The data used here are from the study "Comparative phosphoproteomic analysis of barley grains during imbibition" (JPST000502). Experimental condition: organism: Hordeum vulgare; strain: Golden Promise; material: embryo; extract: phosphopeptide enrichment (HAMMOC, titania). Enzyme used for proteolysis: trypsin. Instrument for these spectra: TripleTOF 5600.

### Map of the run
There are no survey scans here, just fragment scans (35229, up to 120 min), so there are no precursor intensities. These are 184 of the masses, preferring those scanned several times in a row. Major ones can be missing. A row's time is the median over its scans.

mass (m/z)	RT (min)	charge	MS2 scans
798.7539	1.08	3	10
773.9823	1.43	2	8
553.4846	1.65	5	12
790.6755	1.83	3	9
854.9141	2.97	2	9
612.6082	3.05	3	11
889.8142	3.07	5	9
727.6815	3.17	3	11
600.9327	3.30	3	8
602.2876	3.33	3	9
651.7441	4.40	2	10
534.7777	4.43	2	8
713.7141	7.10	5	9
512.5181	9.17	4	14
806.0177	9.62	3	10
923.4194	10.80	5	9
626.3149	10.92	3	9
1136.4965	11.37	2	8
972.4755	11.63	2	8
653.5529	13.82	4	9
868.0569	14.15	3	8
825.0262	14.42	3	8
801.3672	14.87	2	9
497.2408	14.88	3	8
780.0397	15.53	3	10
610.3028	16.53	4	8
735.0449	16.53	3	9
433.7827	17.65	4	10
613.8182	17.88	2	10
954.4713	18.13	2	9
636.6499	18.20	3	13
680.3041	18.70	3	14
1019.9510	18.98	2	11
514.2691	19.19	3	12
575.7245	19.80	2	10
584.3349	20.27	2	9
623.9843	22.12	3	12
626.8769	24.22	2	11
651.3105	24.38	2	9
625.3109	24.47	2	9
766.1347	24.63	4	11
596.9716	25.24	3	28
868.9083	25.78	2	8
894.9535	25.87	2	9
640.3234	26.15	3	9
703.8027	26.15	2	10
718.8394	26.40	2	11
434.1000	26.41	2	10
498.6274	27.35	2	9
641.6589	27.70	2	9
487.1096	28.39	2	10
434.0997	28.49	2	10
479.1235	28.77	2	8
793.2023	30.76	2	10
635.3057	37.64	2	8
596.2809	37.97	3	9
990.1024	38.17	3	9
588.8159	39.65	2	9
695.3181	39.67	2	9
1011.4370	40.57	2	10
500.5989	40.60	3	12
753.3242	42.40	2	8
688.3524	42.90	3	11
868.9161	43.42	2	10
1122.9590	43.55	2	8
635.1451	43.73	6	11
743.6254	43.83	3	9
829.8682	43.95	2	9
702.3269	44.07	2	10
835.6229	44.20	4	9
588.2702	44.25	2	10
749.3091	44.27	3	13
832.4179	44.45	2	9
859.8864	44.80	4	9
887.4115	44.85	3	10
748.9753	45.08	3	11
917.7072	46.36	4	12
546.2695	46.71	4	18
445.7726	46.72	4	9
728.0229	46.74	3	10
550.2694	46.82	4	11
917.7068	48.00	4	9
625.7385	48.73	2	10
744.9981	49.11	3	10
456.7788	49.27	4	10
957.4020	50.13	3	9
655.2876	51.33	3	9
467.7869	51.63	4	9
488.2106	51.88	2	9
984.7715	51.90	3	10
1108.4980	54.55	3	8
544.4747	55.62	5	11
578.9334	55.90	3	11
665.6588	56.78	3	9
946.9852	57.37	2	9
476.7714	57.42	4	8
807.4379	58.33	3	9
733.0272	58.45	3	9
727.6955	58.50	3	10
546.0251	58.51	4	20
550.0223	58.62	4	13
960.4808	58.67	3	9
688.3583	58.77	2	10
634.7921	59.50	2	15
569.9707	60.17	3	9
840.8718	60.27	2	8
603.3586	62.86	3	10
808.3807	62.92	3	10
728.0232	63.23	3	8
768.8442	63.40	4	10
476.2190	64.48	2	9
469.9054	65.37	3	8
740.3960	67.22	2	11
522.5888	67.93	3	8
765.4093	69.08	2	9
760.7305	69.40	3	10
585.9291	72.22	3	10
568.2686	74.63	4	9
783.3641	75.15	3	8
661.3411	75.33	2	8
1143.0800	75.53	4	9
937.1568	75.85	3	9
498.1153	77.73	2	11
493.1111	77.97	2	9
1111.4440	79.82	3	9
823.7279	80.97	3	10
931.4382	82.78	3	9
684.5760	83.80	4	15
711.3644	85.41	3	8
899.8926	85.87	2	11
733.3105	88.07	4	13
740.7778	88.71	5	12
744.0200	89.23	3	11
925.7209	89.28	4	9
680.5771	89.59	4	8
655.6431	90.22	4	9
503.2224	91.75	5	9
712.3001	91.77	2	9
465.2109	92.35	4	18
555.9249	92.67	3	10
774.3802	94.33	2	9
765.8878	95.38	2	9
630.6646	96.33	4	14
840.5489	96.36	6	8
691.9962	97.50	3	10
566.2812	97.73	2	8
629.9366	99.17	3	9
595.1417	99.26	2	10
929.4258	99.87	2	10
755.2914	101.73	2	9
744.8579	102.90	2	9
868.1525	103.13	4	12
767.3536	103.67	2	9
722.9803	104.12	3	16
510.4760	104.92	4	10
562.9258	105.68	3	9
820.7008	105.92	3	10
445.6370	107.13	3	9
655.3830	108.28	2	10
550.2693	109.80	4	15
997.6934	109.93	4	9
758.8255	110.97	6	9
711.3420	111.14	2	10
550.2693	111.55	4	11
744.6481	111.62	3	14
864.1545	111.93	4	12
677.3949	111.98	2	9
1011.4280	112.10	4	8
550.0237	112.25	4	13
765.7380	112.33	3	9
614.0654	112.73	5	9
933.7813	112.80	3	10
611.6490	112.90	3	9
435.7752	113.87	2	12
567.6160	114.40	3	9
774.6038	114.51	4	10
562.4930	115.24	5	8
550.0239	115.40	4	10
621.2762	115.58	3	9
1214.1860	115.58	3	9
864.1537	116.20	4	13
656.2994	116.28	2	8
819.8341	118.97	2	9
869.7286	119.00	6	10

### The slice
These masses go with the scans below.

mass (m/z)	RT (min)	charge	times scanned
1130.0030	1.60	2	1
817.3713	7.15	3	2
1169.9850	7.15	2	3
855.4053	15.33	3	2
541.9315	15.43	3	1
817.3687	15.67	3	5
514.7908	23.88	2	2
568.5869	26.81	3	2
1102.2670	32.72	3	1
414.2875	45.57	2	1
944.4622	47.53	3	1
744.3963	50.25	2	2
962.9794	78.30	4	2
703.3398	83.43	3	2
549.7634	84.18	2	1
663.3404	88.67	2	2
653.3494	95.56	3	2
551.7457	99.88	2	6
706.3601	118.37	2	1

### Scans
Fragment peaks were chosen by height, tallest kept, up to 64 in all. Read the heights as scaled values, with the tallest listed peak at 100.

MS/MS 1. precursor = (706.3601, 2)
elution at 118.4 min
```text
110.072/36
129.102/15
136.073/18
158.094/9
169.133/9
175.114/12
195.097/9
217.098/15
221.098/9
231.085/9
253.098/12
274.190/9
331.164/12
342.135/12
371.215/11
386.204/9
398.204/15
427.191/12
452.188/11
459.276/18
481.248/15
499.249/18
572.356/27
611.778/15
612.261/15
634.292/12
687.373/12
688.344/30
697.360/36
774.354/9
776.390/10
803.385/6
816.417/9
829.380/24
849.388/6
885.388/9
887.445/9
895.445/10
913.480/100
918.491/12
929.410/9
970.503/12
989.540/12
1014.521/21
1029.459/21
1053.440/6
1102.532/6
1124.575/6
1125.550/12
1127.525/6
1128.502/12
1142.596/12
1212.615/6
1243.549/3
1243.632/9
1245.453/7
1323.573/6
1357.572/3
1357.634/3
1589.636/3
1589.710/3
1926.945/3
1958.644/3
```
Hits:
1. PATQTPEDIAAAAR | 99%
Explained peaks:
459.276	y5
572.356	y6
687.373	y7
816.417	y8
913.480	y9
1014.521	y10
1142.596	y11
1243.632	y12
398.204	b4
499.249	b5
158.094	y1-NH3
1124.575	y11-H2O
1125.550	y11-NH3
481.248	b5-H2O
697.360	precursor-H2O^2
331.164	internal-TQT

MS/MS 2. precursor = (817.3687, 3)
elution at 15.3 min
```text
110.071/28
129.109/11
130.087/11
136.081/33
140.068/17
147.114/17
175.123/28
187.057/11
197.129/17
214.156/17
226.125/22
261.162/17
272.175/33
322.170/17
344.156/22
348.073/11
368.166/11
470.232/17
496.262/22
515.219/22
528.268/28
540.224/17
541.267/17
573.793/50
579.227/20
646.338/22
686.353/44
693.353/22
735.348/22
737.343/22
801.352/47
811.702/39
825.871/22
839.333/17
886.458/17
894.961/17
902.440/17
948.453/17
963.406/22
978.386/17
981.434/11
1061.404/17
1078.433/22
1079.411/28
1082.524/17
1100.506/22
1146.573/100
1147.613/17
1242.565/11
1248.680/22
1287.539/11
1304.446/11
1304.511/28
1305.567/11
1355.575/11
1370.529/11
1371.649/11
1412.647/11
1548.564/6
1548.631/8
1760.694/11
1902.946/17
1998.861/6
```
Hits:
1. S[+79.9663]GPGSAQGQQTPQPFQQQM[+15.9949]VPR | 45%
2. SGPGS[+79.9663]AQGQQTPQPFQQQM[+15.9949]VPR | 40%
3. anything else | 15%
Localization is not certain.
Explained peaks (best match):
272.175	y2
646.338	y5
902.440	y7
1146.573	y9
573.793	y9^2
686.353	y11^2
978.386	b10
1079.411	b11
1304.511	b13
1548.631	b15
948.453	y16-H2O^2
981.434	b11-H3PO4
1061.404	b11-H2O
811.702	precursor-NH3^3
344.156	internal-GSAQ

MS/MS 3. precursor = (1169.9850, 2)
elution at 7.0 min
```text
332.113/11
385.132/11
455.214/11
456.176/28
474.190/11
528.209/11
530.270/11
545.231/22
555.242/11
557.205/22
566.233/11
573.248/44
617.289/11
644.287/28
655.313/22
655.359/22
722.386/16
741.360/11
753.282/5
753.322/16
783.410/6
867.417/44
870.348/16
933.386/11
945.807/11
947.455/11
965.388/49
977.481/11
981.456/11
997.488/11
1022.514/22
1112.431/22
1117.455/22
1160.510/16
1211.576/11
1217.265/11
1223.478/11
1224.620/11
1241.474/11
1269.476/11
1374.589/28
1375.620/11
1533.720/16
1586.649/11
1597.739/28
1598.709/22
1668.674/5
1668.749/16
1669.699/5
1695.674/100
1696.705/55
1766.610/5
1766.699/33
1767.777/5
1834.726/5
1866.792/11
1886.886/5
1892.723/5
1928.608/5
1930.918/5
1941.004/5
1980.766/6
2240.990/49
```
Hits:
1. AAESDVAPEEVEM[+15.9949]PDPVS[+79.9663]ENK | 90%
Explained peaks:
557.205	y4
753.322	y6
965.388	y8
1112.431	y9
1241.474	y10
1695.674	y14
1766.699	y15
933.386	y16^2
474.190	b5
573.248	b6
644.287	b7
1374.589	b13
1586.649	b15
867.417	y8-H3PO4
1223.478	y10-H2O
1668.749	y15-H3PO4
1767.777	y16-H3PO4
456.176	b5-H2O
555.242	b6-H2O
455.214	internal-PEEV

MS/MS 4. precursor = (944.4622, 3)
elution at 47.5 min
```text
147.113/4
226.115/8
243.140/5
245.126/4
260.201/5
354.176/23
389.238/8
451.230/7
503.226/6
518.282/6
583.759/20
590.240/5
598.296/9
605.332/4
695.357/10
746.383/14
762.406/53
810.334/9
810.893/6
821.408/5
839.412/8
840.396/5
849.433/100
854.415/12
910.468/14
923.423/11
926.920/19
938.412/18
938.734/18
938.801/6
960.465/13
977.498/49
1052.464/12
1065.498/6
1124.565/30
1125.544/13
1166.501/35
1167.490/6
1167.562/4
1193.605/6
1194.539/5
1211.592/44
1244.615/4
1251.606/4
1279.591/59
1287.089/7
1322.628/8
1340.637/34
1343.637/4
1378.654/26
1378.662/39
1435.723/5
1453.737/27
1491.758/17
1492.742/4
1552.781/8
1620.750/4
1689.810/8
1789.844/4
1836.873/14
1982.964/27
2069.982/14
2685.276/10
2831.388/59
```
Hits:
1. DLSNHDQIENIVIESFQSPFEEIK | 99%
Explained peaks:
147.113	y1
260.201	y2
389.238	y3
518.282	y4
762.406	y6
849.433	y7
977.498	y8
1124.565	y9
1211.592	y10
1340.637	y11
1453.737	y12
1552.781	y13
839.412	y21^3
810.334	b7
923.423	b8
1052.464	b9
1166.501	b10
583.759	b10^2
1279.591	b11
1378.662	b12
1491.758	b13
746.383	b13^2
810.893	b14^2
854.415	b15^2
1982.964	b17
2069.982	b18
2685.276	b23
960.465	y8-NH3
1193.605	y10-H2O
1322.628	y11-H2O
1435.723	y12-H2O
1689.810	b15-H2O
1836.873	b16-H2O
1251.606	a11
938.801	precursor-NH3^3
2831.388	precursor

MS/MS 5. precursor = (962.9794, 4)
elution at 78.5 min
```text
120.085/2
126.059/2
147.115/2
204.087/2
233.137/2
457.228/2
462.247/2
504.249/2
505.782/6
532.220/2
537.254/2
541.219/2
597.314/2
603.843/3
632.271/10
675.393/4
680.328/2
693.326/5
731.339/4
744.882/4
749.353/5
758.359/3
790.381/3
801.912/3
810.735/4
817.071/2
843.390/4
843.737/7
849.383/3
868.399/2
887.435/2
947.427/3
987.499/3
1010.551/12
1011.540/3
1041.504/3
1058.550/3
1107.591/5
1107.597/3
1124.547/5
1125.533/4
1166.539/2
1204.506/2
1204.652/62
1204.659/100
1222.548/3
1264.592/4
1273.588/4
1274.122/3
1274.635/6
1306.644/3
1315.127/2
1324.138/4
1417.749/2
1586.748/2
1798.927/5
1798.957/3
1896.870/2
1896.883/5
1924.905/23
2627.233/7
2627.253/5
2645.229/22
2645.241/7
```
Hits:
1. RTGFSSGPPPAS[+79.9663]PPVAGGPVPSSYNTVPPPPDEIQLAK | 90%
Explained peaks:
147.115	y1
1010.551	y9
505.782	y9^2
1107.597	y10
1204.659	y11
462.247	b4
693.326	b7
790.381	b8
887.435	b9
1222.548	b12
758.359	b15^2
1586.748	b16
1896.883	b20
1273.588	b26^2
2645.241	b27
1124.547	b12-H3PO4
1204.506	b12-H2O
1417.749	b15-H3PO4
749.353	b15-H2O^2
744.882	b16-H3PO4^2
801.912	b18-H3PO4^2
1798.927	b20-H3PO4
1264.592	b26-H2O^2
2627.233	b27-H2O
1274.122	b27-H3PO4^2
504.249	internal-PPPPD
680.328	internal-PPDEIQ

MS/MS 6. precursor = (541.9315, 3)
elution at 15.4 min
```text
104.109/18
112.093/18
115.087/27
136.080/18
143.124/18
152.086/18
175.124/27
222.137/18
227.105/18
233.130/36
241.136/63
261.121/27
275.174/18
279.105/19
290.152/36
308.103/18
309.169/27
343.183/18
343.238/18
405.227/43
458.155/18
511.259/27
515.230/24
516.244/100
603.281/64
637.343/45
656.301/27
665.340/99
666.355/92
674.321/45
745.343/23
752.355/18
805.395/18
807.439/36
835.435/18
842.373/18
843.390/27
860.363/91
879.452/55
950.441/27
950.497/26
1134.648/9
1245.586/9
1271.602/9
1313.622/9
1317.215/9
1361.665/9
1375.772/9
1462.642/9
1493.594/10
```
Hits:
1. TRFPYVDAASPEDR | 99%
Explained peaks:
516.244	y4
603.281	y5
674.321	y6
745.343	y7
860.363	y8
405.227	b3
665.340	b5
879.452	b7
511.259	b9^2
656.301	y6-H2O
842.373	y8-H2O

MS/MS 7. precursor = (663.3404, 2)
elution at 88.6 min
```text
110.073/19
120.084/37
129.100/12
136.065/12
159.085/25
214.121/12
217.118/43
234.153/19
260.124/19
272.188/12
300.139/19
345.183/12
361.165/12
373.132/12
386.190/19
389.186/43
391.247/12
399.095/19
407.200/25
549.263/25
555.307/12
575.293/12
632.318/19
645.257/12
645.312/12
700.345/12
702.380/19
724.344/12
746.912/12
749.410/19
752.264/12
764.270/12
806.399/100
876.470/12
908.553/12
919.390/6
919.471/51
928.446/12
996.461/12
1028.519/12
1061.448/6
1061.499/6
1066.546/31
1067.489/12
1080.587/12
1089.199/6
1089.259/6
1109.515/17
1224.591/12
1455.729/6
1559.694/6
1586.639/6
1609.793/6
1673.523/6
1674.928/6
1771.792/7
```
Hits:
1. TGTFIGSLWESK | 75%
2. TGTFLGSLWESK | 15%
I/L variants: identical fragment masses.
Explained peaks (best match):
549.263	y4
806.399	y7
919.471	y8
1066.546	y9
260.124	b3
407.200	b4
217.118	y2-NH3
345.183	y3-H2O
645.312	y5-NH3
575.293	y10-H2O^2
389.186	b4-H2O

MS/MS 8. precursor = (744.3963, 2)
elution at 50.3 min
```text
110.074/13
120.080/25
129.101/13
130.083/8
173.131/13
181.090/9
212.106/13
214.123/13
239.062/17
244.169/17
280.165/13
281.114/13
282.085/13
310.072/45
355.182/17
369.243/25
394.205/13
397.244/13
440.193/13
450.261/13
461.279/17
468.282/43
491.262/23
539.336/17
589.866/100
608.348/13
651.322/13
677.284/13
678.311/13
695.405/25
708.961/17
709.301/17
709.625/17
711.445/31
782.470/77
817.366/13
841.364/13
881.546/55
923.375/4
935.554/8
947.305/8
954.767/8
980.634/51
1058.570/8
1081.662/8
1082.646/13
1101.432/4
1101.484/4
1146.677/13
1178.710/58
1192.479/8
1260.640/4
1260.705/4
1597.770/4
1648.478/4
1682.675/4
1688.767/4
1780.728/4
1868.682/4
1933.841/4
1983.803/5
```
Hits:
1. S[+79.9663]AAPTVVAPSAVLPK | 90%
Explained peaks:
244.169	y2
711.445	y7
782.470	y8
881.546	y9
1081.662	y11
1178.710	y12
589.866	y12^2
129.101	y1-H2O
212.106	b3-H3PO4
608.348	b7-H3PO4
282.085	a3
695.405	precursor-H3PO4^2
397.244	internal-PTVV
468.282	internal-PTVVA

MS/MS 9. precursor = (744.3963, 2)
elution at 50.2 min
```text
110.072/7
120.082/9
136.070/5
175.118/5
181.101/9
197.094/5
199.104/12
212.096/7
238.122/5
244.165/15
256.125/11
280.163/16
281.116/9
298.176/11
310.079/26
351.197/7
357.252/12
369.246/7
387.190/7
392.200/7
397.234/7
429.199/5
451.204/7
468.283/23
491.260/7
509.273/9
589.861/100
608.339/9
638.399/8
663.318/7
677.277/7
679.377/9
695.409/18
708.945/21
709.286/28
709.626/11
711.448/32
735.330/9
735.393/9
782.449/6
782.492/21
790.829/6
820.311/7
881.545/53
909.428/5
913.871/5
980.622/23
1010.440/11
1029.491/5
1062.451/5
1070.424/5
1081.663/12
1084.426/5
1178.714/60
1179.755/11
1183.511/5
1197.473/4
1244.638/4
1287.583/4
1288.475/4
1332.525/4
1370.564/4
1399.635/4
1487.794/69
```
The same precursor as scan 8 and at about the same time. Shared peaks include that scan's y2, y7, y9, y11, y12 and y12^2.
Hits:
1. S[+79.9663]AAPTVVAPSAVLPK | 99%
Explained peaks:
244.165	y2
357.252	y3
711.448	y7
782.492	y8
881.545	y9
980.622	y10
1081.663	y11
1178.714	y12
589.861	y12^2
310.079	b3
1244.638	b13
509.273	b6-H3PO4
608.339	b7-H3PO4
679.377	b8-H3PO4
695.409	precursor-H3PO4^2
735.393	precursor-H2O^2
1487.794	precursor
298.176	internal-PTV
468.283	internal-PTVVA

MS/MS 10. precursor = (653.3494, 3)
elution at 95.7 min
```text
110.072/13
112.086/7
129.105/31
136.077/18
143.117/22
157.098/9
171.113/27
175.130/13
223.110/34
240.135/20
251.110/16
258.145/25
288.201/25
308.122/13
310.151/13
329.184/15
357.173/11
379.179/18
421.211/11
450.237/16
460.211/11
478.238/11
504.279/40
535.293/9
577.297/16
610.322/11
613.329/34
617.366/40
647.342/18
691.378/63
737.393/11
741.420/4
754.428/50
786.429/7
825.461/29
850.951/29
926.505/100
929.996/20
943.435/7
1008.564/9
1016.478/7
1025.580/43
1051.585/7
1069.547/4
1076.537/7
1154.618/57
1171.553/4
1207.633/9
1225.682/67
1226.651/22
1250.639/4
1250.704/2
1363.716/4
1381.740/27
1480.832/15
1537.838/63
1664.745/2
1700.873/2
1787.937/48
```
Hits:
1. VASYGVGVAEVTAHISELR | 99%
Explained peaks:
288.201	y2
504.279	y4
617.366	y5
754.428	y6
825.461	y7
926.505	y8
1025.580	y9
1154.618	y10
613.329	y11^2
1381.740	y13
691.378	y13^2
1480.832	y14
1537.838	y15
1700.873	y16
850.951	y16^2
1787.937	y17
929.996	y18^2
171.113	b2
258.145	b3
421.211	b4
478.238	b5
577.297	b6
737.393	y6-NH3
1008.564	y9-NH3
1207.633	y11-H2O
1363.716	y13-H2O
240.135	b3-H2O
460.211	b5-H2O
786.429	b9-H2O
143.117	a2
450.237	a5
647.342	precursor-H2O^3
157.098	internal-GV
308.122	internal-SYG
310.151	internal-TAH
110.072	immonium H
112.086	immonium R-NH3
136.077	immonium Y

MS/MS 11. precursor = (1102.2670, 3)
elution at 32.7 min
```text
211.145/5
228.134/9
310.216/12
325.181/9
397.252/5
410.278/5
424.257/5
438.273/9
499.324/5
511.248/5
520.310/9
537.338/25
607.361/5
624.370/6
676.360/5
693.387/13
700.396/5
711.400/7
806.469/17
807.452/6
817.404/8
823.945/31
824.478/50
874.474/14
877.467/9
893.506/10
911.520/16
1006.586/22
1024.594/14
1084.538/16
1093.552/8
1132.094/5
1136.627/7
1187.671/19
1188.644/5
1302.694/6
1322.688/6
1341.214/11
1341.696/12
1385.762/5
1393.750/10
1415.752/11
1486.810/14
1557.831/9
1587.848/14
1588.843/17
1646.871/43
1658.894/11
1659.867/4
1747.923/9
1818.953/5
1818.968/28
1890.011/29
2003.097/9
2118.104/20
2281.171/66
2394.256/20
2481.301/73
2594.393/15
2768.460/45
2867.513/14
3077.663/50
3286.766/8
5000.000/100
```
Hits:
1. LNPLVSSLSLYDIAATPGVAADVSHINSPALAK | 99%
Explained peaks:
499.324	y5
700.396	y7
1136.627	y11
1322.688	y13
1393.750	y14
1646.871	y17
823.945	y17^2
1747.923	y18
874.474	y18^2
1818.968	y19
1890.011	y20
2003.097	y21
2118.104	y22
2281.171	y23
2394.256	y24
2481.301	y25
2594.393	y26
1341.214	y27^2
2768.460	y28
2867.513	y29
3077.663	y31
228.134	b2
325.181	b3
438.273	b4
537.338	b5
624.370	b6
711.400	b7
824.478	b8
911.520	b9
1024.594	b10
1187.671	b11
1302.694	b12
1415.752	b13
1486.810	b14
1557.831	b15
1658.894	b16
1132.094	y23-H2O^2
1188.644	y24-H2O^2
1587.848	y32-NH3^2
520.310	b5-NH3
693.387	b7-H2O
806.469	b8-H2O
807.452	b8-NH3
893.506	b9-H2O
1006.586	b10-H2O
410.278	a4
211.145	internal-PL
424.257	internal-NPLV
511.248	internal-PGVAAD

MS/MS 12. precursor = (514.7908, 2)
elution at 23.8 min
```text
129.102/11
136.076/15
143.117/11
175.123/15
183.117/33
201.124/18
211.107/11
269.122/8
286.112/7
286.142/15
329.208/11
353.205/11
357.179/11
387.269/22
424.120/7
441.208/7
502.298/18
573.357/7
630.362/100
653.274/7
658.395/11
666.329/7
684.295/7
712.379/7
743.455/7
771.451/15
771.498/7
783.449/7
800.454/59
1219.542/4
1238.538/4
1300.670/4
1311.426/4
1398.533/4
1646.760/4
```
Hits:
1. EVGLGADLVR | 99%
Explained peaks:
387.269	y3
502.298	y4
630.362	y6
743.455	y7
800.454	y8
286.142	b3
783.449	y8-NH3
211.107	b2-H2O
201.124	a2
357.179	internal-LGAD

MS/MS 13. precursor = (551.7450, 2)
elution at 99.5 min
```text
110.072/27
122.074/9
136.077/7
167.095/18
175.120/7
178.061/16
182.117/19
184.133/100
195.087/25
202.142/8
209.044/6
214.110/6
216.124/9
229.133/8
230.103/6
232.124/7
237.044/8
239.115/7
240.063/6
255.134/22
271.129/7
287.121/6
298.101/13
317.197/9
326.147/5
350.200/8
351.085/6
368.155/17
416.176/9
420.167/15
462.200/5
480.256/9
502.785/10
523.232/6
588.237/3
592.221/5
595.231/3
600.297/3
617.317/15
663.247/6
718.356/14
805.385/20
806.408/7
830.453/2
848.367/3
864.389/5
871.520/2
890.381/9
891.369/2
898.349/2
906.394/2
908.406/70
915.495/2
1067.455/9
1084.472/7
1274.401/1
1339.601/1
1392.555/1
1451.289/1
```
Hits:
1. GHCSTHYAAR | 99%
Explained peaks:
175.120	y1
317.197	y3
480.256	y4
617.317	y5
718.356	y6
805.385	y7
908.406	y8
523.232	y9^2
195.087	b2
298.101	b3
229.133	y2-NH3
600.297	y5-NH3
890.381	y8-H2O
891.369	y8-NH3
420.167	b8-H2O^2
167.095	a2
239.115	internal-TH
326.147	internal-STH
110.072	immonium H
136.077	immonium Y

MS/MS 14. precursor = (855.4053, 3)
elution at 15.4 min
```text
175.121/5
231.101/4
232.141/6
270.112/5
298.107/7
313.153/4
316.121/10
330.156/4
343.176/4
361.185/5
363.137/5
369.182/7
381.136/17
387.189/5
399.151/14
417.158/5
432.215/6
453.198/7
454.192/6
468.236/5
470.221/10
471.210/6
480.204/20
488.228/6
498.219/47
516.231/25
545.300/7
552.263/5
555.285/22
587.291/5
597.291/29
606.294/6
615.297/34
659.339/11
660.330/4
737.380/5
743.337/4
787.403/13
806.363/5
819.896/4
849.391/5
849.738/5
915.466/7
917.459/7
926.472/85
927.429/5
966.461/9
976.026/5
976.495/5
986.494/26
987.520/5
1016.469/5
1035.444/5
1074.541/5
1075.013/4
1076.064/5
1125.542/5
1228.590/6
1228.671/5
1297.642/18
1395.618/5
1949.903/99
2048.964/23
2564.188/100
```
Hits:
1. EGETVVPGGTGGKS[+79.9663]LEAQQNLAEGR | 99%
Explained peaks:
175.121	y1
232.141	y2
361.185	y3
432.215	y4
545.300	y5
659.339	y6
787.403	y7
915.466	y8
986.494	y9
1395.618	y12
1949.903	y19
2048.964	y20
1074.541	y21^2
417.158	b4
516.231	b5
615.297	b6
927.429	b10
343.176	y3-H2O
606.294	y11-NH3^2
1297.642	y12-H3PO4
926.472	y19-H3PO4^2
1016.469	y20-NH3^2
1076.064	y22-H3PO4^2
298.107	b3-H2O
399.151	b4-H2O
498.219	b5-H2O
597.291	b6-H2O
966.461	b11-H2O
849.391	precursor-H2O^3
849.738	precursor-NH3^3
2564.188	precursor
387.189	internal-GETV

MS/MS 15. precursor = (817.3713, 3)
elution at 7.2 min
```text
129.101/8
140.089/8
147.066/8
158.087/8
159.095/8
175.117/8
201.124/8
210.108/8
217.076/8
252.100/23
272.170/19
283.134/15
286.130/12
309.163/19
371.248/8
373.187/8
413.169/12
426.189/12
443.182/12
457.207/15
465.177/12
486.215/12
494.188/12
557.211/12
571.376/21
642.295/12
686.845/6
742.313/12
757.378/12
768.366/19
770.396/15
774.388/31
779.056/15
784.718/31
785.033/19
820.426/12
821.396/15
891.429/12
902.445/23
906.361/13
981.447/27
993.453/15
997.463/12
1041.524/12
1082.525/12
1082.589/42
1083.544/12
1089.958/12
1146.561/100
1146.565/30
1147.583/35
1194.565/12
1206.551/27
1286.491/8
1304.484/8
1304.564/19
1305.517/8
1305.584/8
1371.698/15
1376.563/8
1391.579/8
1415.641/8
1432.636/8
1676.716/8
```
Hits:
1. SGPGSAQGQQT[+79.9663]PQPFQQQM[+15.9949]VPR | 85%
2. anything else | 15%
Explained peaks:
175.117	y1
272.170	y2
774.388	y6
902.445	y7
1146.565	y9
1371.698	y11
997.463	y16^2
457.207	b6
642.295	b8
1676.716	b16
757.378	y6-NH3
981.447	b11-H3PO4
1206.551	b13-H3PO4
1286.491	b13-H2O
784.718	precursor-H3PO4^3
373.187	internal-QPF

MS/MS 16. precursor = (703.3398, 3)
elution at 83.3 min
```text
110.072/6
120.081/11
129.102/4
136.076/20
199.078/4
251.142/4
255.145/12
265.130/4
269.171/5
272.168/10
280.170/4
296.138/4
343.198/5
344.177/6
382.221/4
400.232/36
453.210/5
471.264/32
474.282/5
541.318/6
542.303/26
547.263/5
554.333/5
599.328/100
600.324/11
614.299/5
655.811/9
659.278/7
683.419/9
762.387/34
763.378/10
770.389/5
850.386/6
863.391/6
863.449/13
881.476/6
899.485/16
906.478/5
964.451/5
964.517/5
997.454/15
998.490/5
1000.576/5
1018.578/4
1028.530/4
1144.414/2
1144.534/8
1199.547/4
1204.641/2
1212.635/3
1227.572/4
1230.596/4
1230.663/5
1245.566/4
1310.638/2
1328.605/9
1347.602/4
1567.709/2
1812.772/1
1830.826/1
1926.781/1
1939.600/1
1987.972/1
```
Hits:
1. KGTT[+79.9663]LSLSEFTTYGAAGAPR | 30%
2. KGTTLS[+79.9663]LSEFTTYGAAGAPR | 30%
3. KGT[+79.9663]TLSLSEFTTYGAAGAPR | 30%
4. KGTTLSLS[+79.9663]EFTTYGAAGAPR | 10%
Localization is not certain.
Explained peaks (best match):
272.168	y2
400.232	y4
471.264	y5
542.303	y6
599.328	y7
762.387	y8
863.449	y9
997.454	b9
1144.534	b10
1245.566	b11
255.145	y2-NH3
382.221	y4-H2O
655.811	y13-NH3^2
683.419	b7-H3PO4
763.378	b7-H2O
899.485	b9-H3PO4
1227.572	b11-H2O
1328.605	b12-H2O
770.389	b15-H3PO4^2
120.081	immonium F
136.076	immonium Y

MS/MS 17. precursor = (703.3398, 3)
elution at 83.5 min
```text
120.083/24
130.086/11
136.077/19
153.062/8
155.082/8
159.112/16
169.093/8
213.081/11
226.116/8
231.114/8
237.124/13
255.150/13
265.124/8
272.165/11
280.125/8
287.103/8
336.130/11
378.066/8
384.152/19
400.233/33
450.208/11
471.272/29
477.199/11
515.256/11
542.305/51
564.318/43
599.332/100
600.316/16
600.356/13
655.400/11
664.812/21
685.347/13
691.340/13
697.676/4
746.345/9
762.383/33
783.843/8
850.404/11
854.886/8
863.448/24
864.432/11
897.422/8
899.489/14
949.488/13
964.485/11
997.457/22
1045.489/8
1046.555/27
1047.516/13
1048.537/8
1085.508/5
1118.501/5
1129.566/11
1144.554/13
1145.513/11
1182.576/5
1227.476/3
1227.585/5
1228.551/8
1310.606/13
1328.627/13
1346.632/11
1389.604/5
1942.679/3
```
Hits:
1. KGTTLS[+79.9663]LSEFTTYGAAGAPR | 40%
2. KGTT[+79.9663]LSLSEFTTYGAAGAPR | 20%
3. KGT[+79.9663]TLSLSEFTTYGAAGAPR | 15%
4. KGTTLSLS[+79.9663]EFTTYGAAGAPR | 5%
Localization is not certain.
Explained peaks (best match):
400.233	y4
471.272	y5
542.305	y6
599.332	y7
762.383	y8
863.448	y9
964.485	y10
997.457	b9
1346.632	b12
783.843	b14^2
854.886	b16^2
255.150	y2-NH3
1310.606	y13-NH3
850.404	b8-H2O
899.489	b9-H3PO4
1046.555	b10-H3PO4
1227.585	b11-H2O
1228.551	b11-NH3
1328.627	b12-H2O
664.812	b12-H2O^2
746.345	b13-H2O^2
697.676	precursor-NH3^3
120.083	immonium F
136.077	immonium Y

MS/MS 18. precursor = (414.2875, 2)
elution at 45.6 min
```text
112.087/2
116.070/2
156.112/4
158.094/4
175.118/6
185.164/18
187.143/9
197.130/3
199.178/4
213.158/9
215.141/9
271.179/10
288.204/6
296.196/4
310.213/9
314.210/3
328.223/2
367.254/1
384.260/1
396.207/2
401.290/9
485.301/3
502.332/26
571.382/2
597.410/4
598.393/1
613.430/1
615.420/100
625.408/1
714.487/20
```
Hits:
1. IVLTIIR | 99%
Explained peaks:
175.118	y1
288.204	y2
401.290	y3
502.332	y4
615.420	y5
714.487	y6
213.158	b2
158.094	y1-NH3
271.179	y2-NH3
384.260	y3-NH3
485.301	y4-NH3
597.410	y5-H2O
598.393	y5-NH3
185.164	a2
187.143	internal-LT-CO
197.130	internal-LT-H2O
215.141	internal-LT
296.196	internal-VLT-H2O
310.213	internal-LTI-H2O
314.210	internal-VLT
328.223	internal-LTI
112.087	immonium R-NH3

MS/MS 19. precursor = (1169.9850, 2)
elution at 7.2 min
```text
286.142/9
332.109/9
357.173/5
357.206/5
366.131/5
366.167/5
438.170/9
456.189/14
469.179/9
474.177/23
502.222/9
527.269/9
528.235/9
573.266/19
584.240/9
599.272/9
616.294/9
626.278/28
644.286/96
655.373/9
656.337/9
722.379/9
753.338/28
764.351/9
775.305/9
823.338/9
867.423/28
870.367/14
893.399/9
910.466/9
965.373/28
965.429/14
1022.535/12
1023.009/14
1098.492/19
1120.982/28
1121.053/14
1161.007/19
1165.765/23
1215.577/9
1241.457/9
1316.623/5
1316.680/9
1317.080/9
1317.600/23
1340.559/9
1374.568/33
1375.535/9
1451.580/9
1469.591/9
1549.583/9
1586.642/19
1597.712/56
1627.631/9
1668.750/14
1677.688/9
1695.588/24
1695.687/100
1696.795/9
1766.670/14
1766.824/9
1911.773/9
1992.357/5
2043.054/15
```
The same precursor as scan 3 and at about the same time. Recurring here: that scan's b7, b13, b15, y10 and y14.
Hits:
1. AAESDVAPEEVEM[+15.9949]PDPVS[+79.9663]ENK | 90%
Explained peaks:
1241.457	y10
1340.559	y11
1469.591	y12
1695.687	y14
474.177	b5
644.286	b7
870.367	b9
1098.492	b11
1374.568	b13
1586.642	b15
867.423	y8-H3PO4
1451.580	y12-H2O
1597.712	y14-H3PO4
1677.688	y14-H2O
1668.750	y15-H3PO4
626.278	b7-H2O
616.294	a7
1120.982	precursor-H3PO4^2
332.109	internal-ESD

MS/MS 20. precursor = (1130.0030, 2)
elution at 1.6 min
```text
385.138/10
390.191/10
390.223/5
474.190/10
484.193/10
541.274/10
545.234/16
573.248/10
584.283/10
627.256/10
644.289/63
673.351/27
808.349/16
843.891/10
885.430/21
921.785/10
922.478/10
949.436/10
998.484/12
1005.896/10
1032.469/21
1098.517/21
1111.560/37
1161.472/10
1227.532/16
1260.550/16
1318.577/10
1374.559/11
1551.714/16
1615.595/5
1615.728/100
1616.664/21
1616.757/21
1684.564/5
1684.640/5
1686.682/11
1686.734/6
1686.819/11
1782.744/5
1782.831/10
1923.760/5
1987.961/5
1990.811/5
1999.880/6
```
Compared with scan 3, the neutral mass is about 79.96 Da lighter. The peaks in common include that scan's b5, b6, b7 and b13. Shifted by that mass: scan 3's y6 to 673.351, y8 to 885.430, y9 to 1032.469, y14 to 1615.728, y15 to 1686.734.
Hits:
1. AAESDVAPEEVEM[+15.9949]PDPVSENK | 90%
Explained peaks:
390.191	y3
673.351	y6
885.430	y8
1032.469	y9
1615.728	y14
808.349	y14^2
1686.734	y15
843.891	y15^2
474.190	b5
573.248	b6
644.289	b7
1227.532	b12
1374.559	b13
1782.744	b17
1551.714	y14-CH4SO

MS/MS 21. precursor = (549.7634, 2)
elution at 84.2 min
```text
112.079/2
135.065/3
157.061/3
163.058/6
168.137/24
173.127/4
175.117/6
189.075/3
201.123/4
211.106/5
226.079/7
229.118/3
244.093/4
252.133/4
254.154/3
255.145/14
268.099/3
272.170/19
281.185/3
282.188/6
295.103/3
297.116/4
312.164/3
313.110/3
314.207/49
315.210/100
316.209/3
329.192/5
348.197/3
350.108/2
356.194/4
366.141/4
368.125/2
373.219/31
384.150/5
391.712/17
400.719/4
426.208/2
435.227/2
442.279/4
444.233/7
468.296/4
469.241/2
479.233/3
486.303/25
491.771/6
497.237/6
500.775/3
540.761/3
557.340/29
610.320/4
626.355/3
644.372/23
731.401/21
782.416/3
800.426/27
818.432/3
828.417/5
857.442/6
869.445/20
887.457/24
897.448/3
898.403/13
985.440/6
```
Hits:
1. LSS[+79.9663]SSALTPR | 98%
Explained peaks:
175.117	y1
272.170	y2
373.219	y3
486.303	y4
557.340	y5
644.372	y6
731.401	y7
898.403	y8
985.440	y9
201.123	b2
368.125	b3
255.145	y2-NH3
356.194	y3-NH3
468.296	y4-H2O
626.355	y6-H2O
800.426	y8-H3PO4
400.719	y8-H3PO4^2
887.457	y9-H3PO4
444.233	y9-H3PO4^2
350.108	b3-H2O
173.127	a2
500.775	precursor-H3PO4^2
540.761	precursor-H2O^2

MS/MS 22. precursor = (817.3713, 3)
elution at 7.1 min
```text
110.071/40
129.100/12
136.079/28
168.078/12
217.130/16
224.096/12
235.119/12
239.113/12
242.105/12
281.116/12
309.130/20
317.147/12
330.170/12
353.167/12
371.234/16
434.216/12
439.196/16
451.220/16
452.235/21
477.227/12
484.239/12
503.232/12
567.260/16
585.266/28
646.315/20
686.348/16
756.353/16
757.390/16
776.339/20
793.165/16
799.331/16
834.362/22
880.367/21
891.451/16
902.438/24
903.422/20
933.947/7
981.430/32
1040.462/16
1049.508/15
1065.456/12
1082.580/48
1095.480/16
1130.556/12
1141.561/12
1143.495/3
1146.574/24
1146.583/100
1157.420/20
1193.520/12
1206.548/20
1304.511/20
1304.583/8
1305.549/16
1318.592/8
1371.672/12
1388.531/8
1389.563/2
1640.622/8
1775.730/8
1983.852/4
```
Hits:
1. S[+79.9663]GPGSAQGQQTPQPFQQQM[+15.9949]VPR | 50%
2. SGPGS[+79.9663]AQGQQTPQPFQQQM[+15.9949]VPR | 20%
3. SGPGSAQGQQT[+79.9663]PQPFQQQM[+15.9949]VPR | 15%
Localization is not certain.
Explained peaks (best match):
371.234	y3
646.315	y5
902.438	y7
1049.508	y8
1146.574	y9
1371.672	y11
686.348	y11^2
1304.511	b13
224.096	b3-H3PO4
281.116	b4-H3PO4
439.196	b6-H3PO4
567.260	b7-H3PO4
880.367	b10-H3PO4
981.430	b11-H3PO4
1206.548	b13-H3PO4

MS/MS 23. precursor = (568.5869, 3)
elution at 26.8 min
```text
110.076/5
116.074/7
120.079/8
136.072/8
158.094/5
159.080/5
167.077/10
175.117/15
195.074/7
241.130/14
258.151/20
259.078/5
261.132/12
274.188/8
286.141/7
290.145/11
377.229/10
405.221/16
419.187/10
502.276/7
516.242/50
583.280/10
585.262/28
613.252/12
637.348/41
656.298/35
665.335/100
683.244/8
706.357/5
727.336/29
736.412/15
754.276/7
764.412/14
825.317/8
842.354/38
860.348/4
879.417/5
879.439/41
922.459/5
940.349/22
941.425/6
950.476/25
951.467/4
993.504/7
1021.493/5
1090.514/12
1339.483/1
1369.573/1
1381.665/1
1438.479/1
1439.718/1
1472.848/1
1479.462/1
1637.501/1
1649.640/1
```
Against scan 6, this peptide measures about 79.97 Da heavier. The peaks in common include scan 6's b3, b5, b7 and y4. Shifted by that mass: that scan's y5 to 683.244, y6 to 754.276, y7 to 825.317, y8 to 940.349.
Hits:
1. TRFPYVDAAS[+79.9663]PEDR | 99%
Explained peaks:
175.117	y1
290.145	y2
419.187	y3
516.242	y4
683.244	y5
754.276	y6
825.317	y7
940.349	y8
405.221	b3
502.276	b4
665.335	b5
764.412	b6
879.439	b7
950.476	b8
1021.493	b9
158.094	y1-NH3
585.262	y5-H3PO4
656.298	y6-H3PO4
727.336	y7-H3PO4
842.354	y8-H3PO4
941.425	y9-H3PO4
241.130	b2-NH3
1090.514	b10-H3PO4
377.229	a3
637.348	a5
736.412	a6
286.141	internal-VDA
120.079	immonium F

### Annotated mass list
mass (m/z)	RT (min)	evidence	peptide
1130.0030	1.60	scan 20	AAESDVAPEEVEM[+15.9949]PDPVSENK
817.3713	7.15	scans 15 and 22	SGPGSAQGQQT[+79.9663]PQPFQQQM[+15.9949]VPR
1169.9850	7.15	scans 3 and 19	AAESDVAPEEVEM[+15.9949]PDPVS[+79.9663]ENK
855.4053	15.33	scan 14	EGETVVPGGTGGKS[+79.9663]LEAQQNLAEGR
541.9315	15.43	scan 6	TRFPYVDAASPEDR
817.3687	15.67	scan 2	S[+79.9663]GPGSAQGQQTPQPFQQQM[+15.9949]VPR (site uncertain)
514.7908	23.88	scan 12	EVGLGADLVR
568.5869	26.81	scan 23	TRFPYVDAAS[+79.9663]PEDR
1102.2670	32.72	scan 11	LNPLVSSLSLYDIAATPGVAADVSHINSPALAK
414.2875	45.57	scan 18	IVLTIIR
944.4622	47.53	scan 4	DLSNHDQIENIVIESFQSPFEEIK
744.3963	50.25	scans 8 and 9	S[+79.9663]AAPTVVAPSAVLPK
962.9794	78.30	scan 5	RTGFSSGPPPAS[+79.9663]PPVAGGPVPSSYNTVPPPPDEIQLAK
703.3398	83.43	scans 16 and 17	KGTTLS[+79.9663]LSEFTTYGAAGAPR (site uncertain)
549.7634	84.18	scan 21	LSS[+79.9663]SSALTPR
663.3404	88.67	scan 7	TGTFIGSLWESK (I or L uncertain)
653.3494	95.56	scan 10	VASYGVGVAEVTAHISELR
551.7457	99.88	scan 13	GHCSTHYAAR
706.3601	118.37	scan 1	PATQTPEDIAAAAR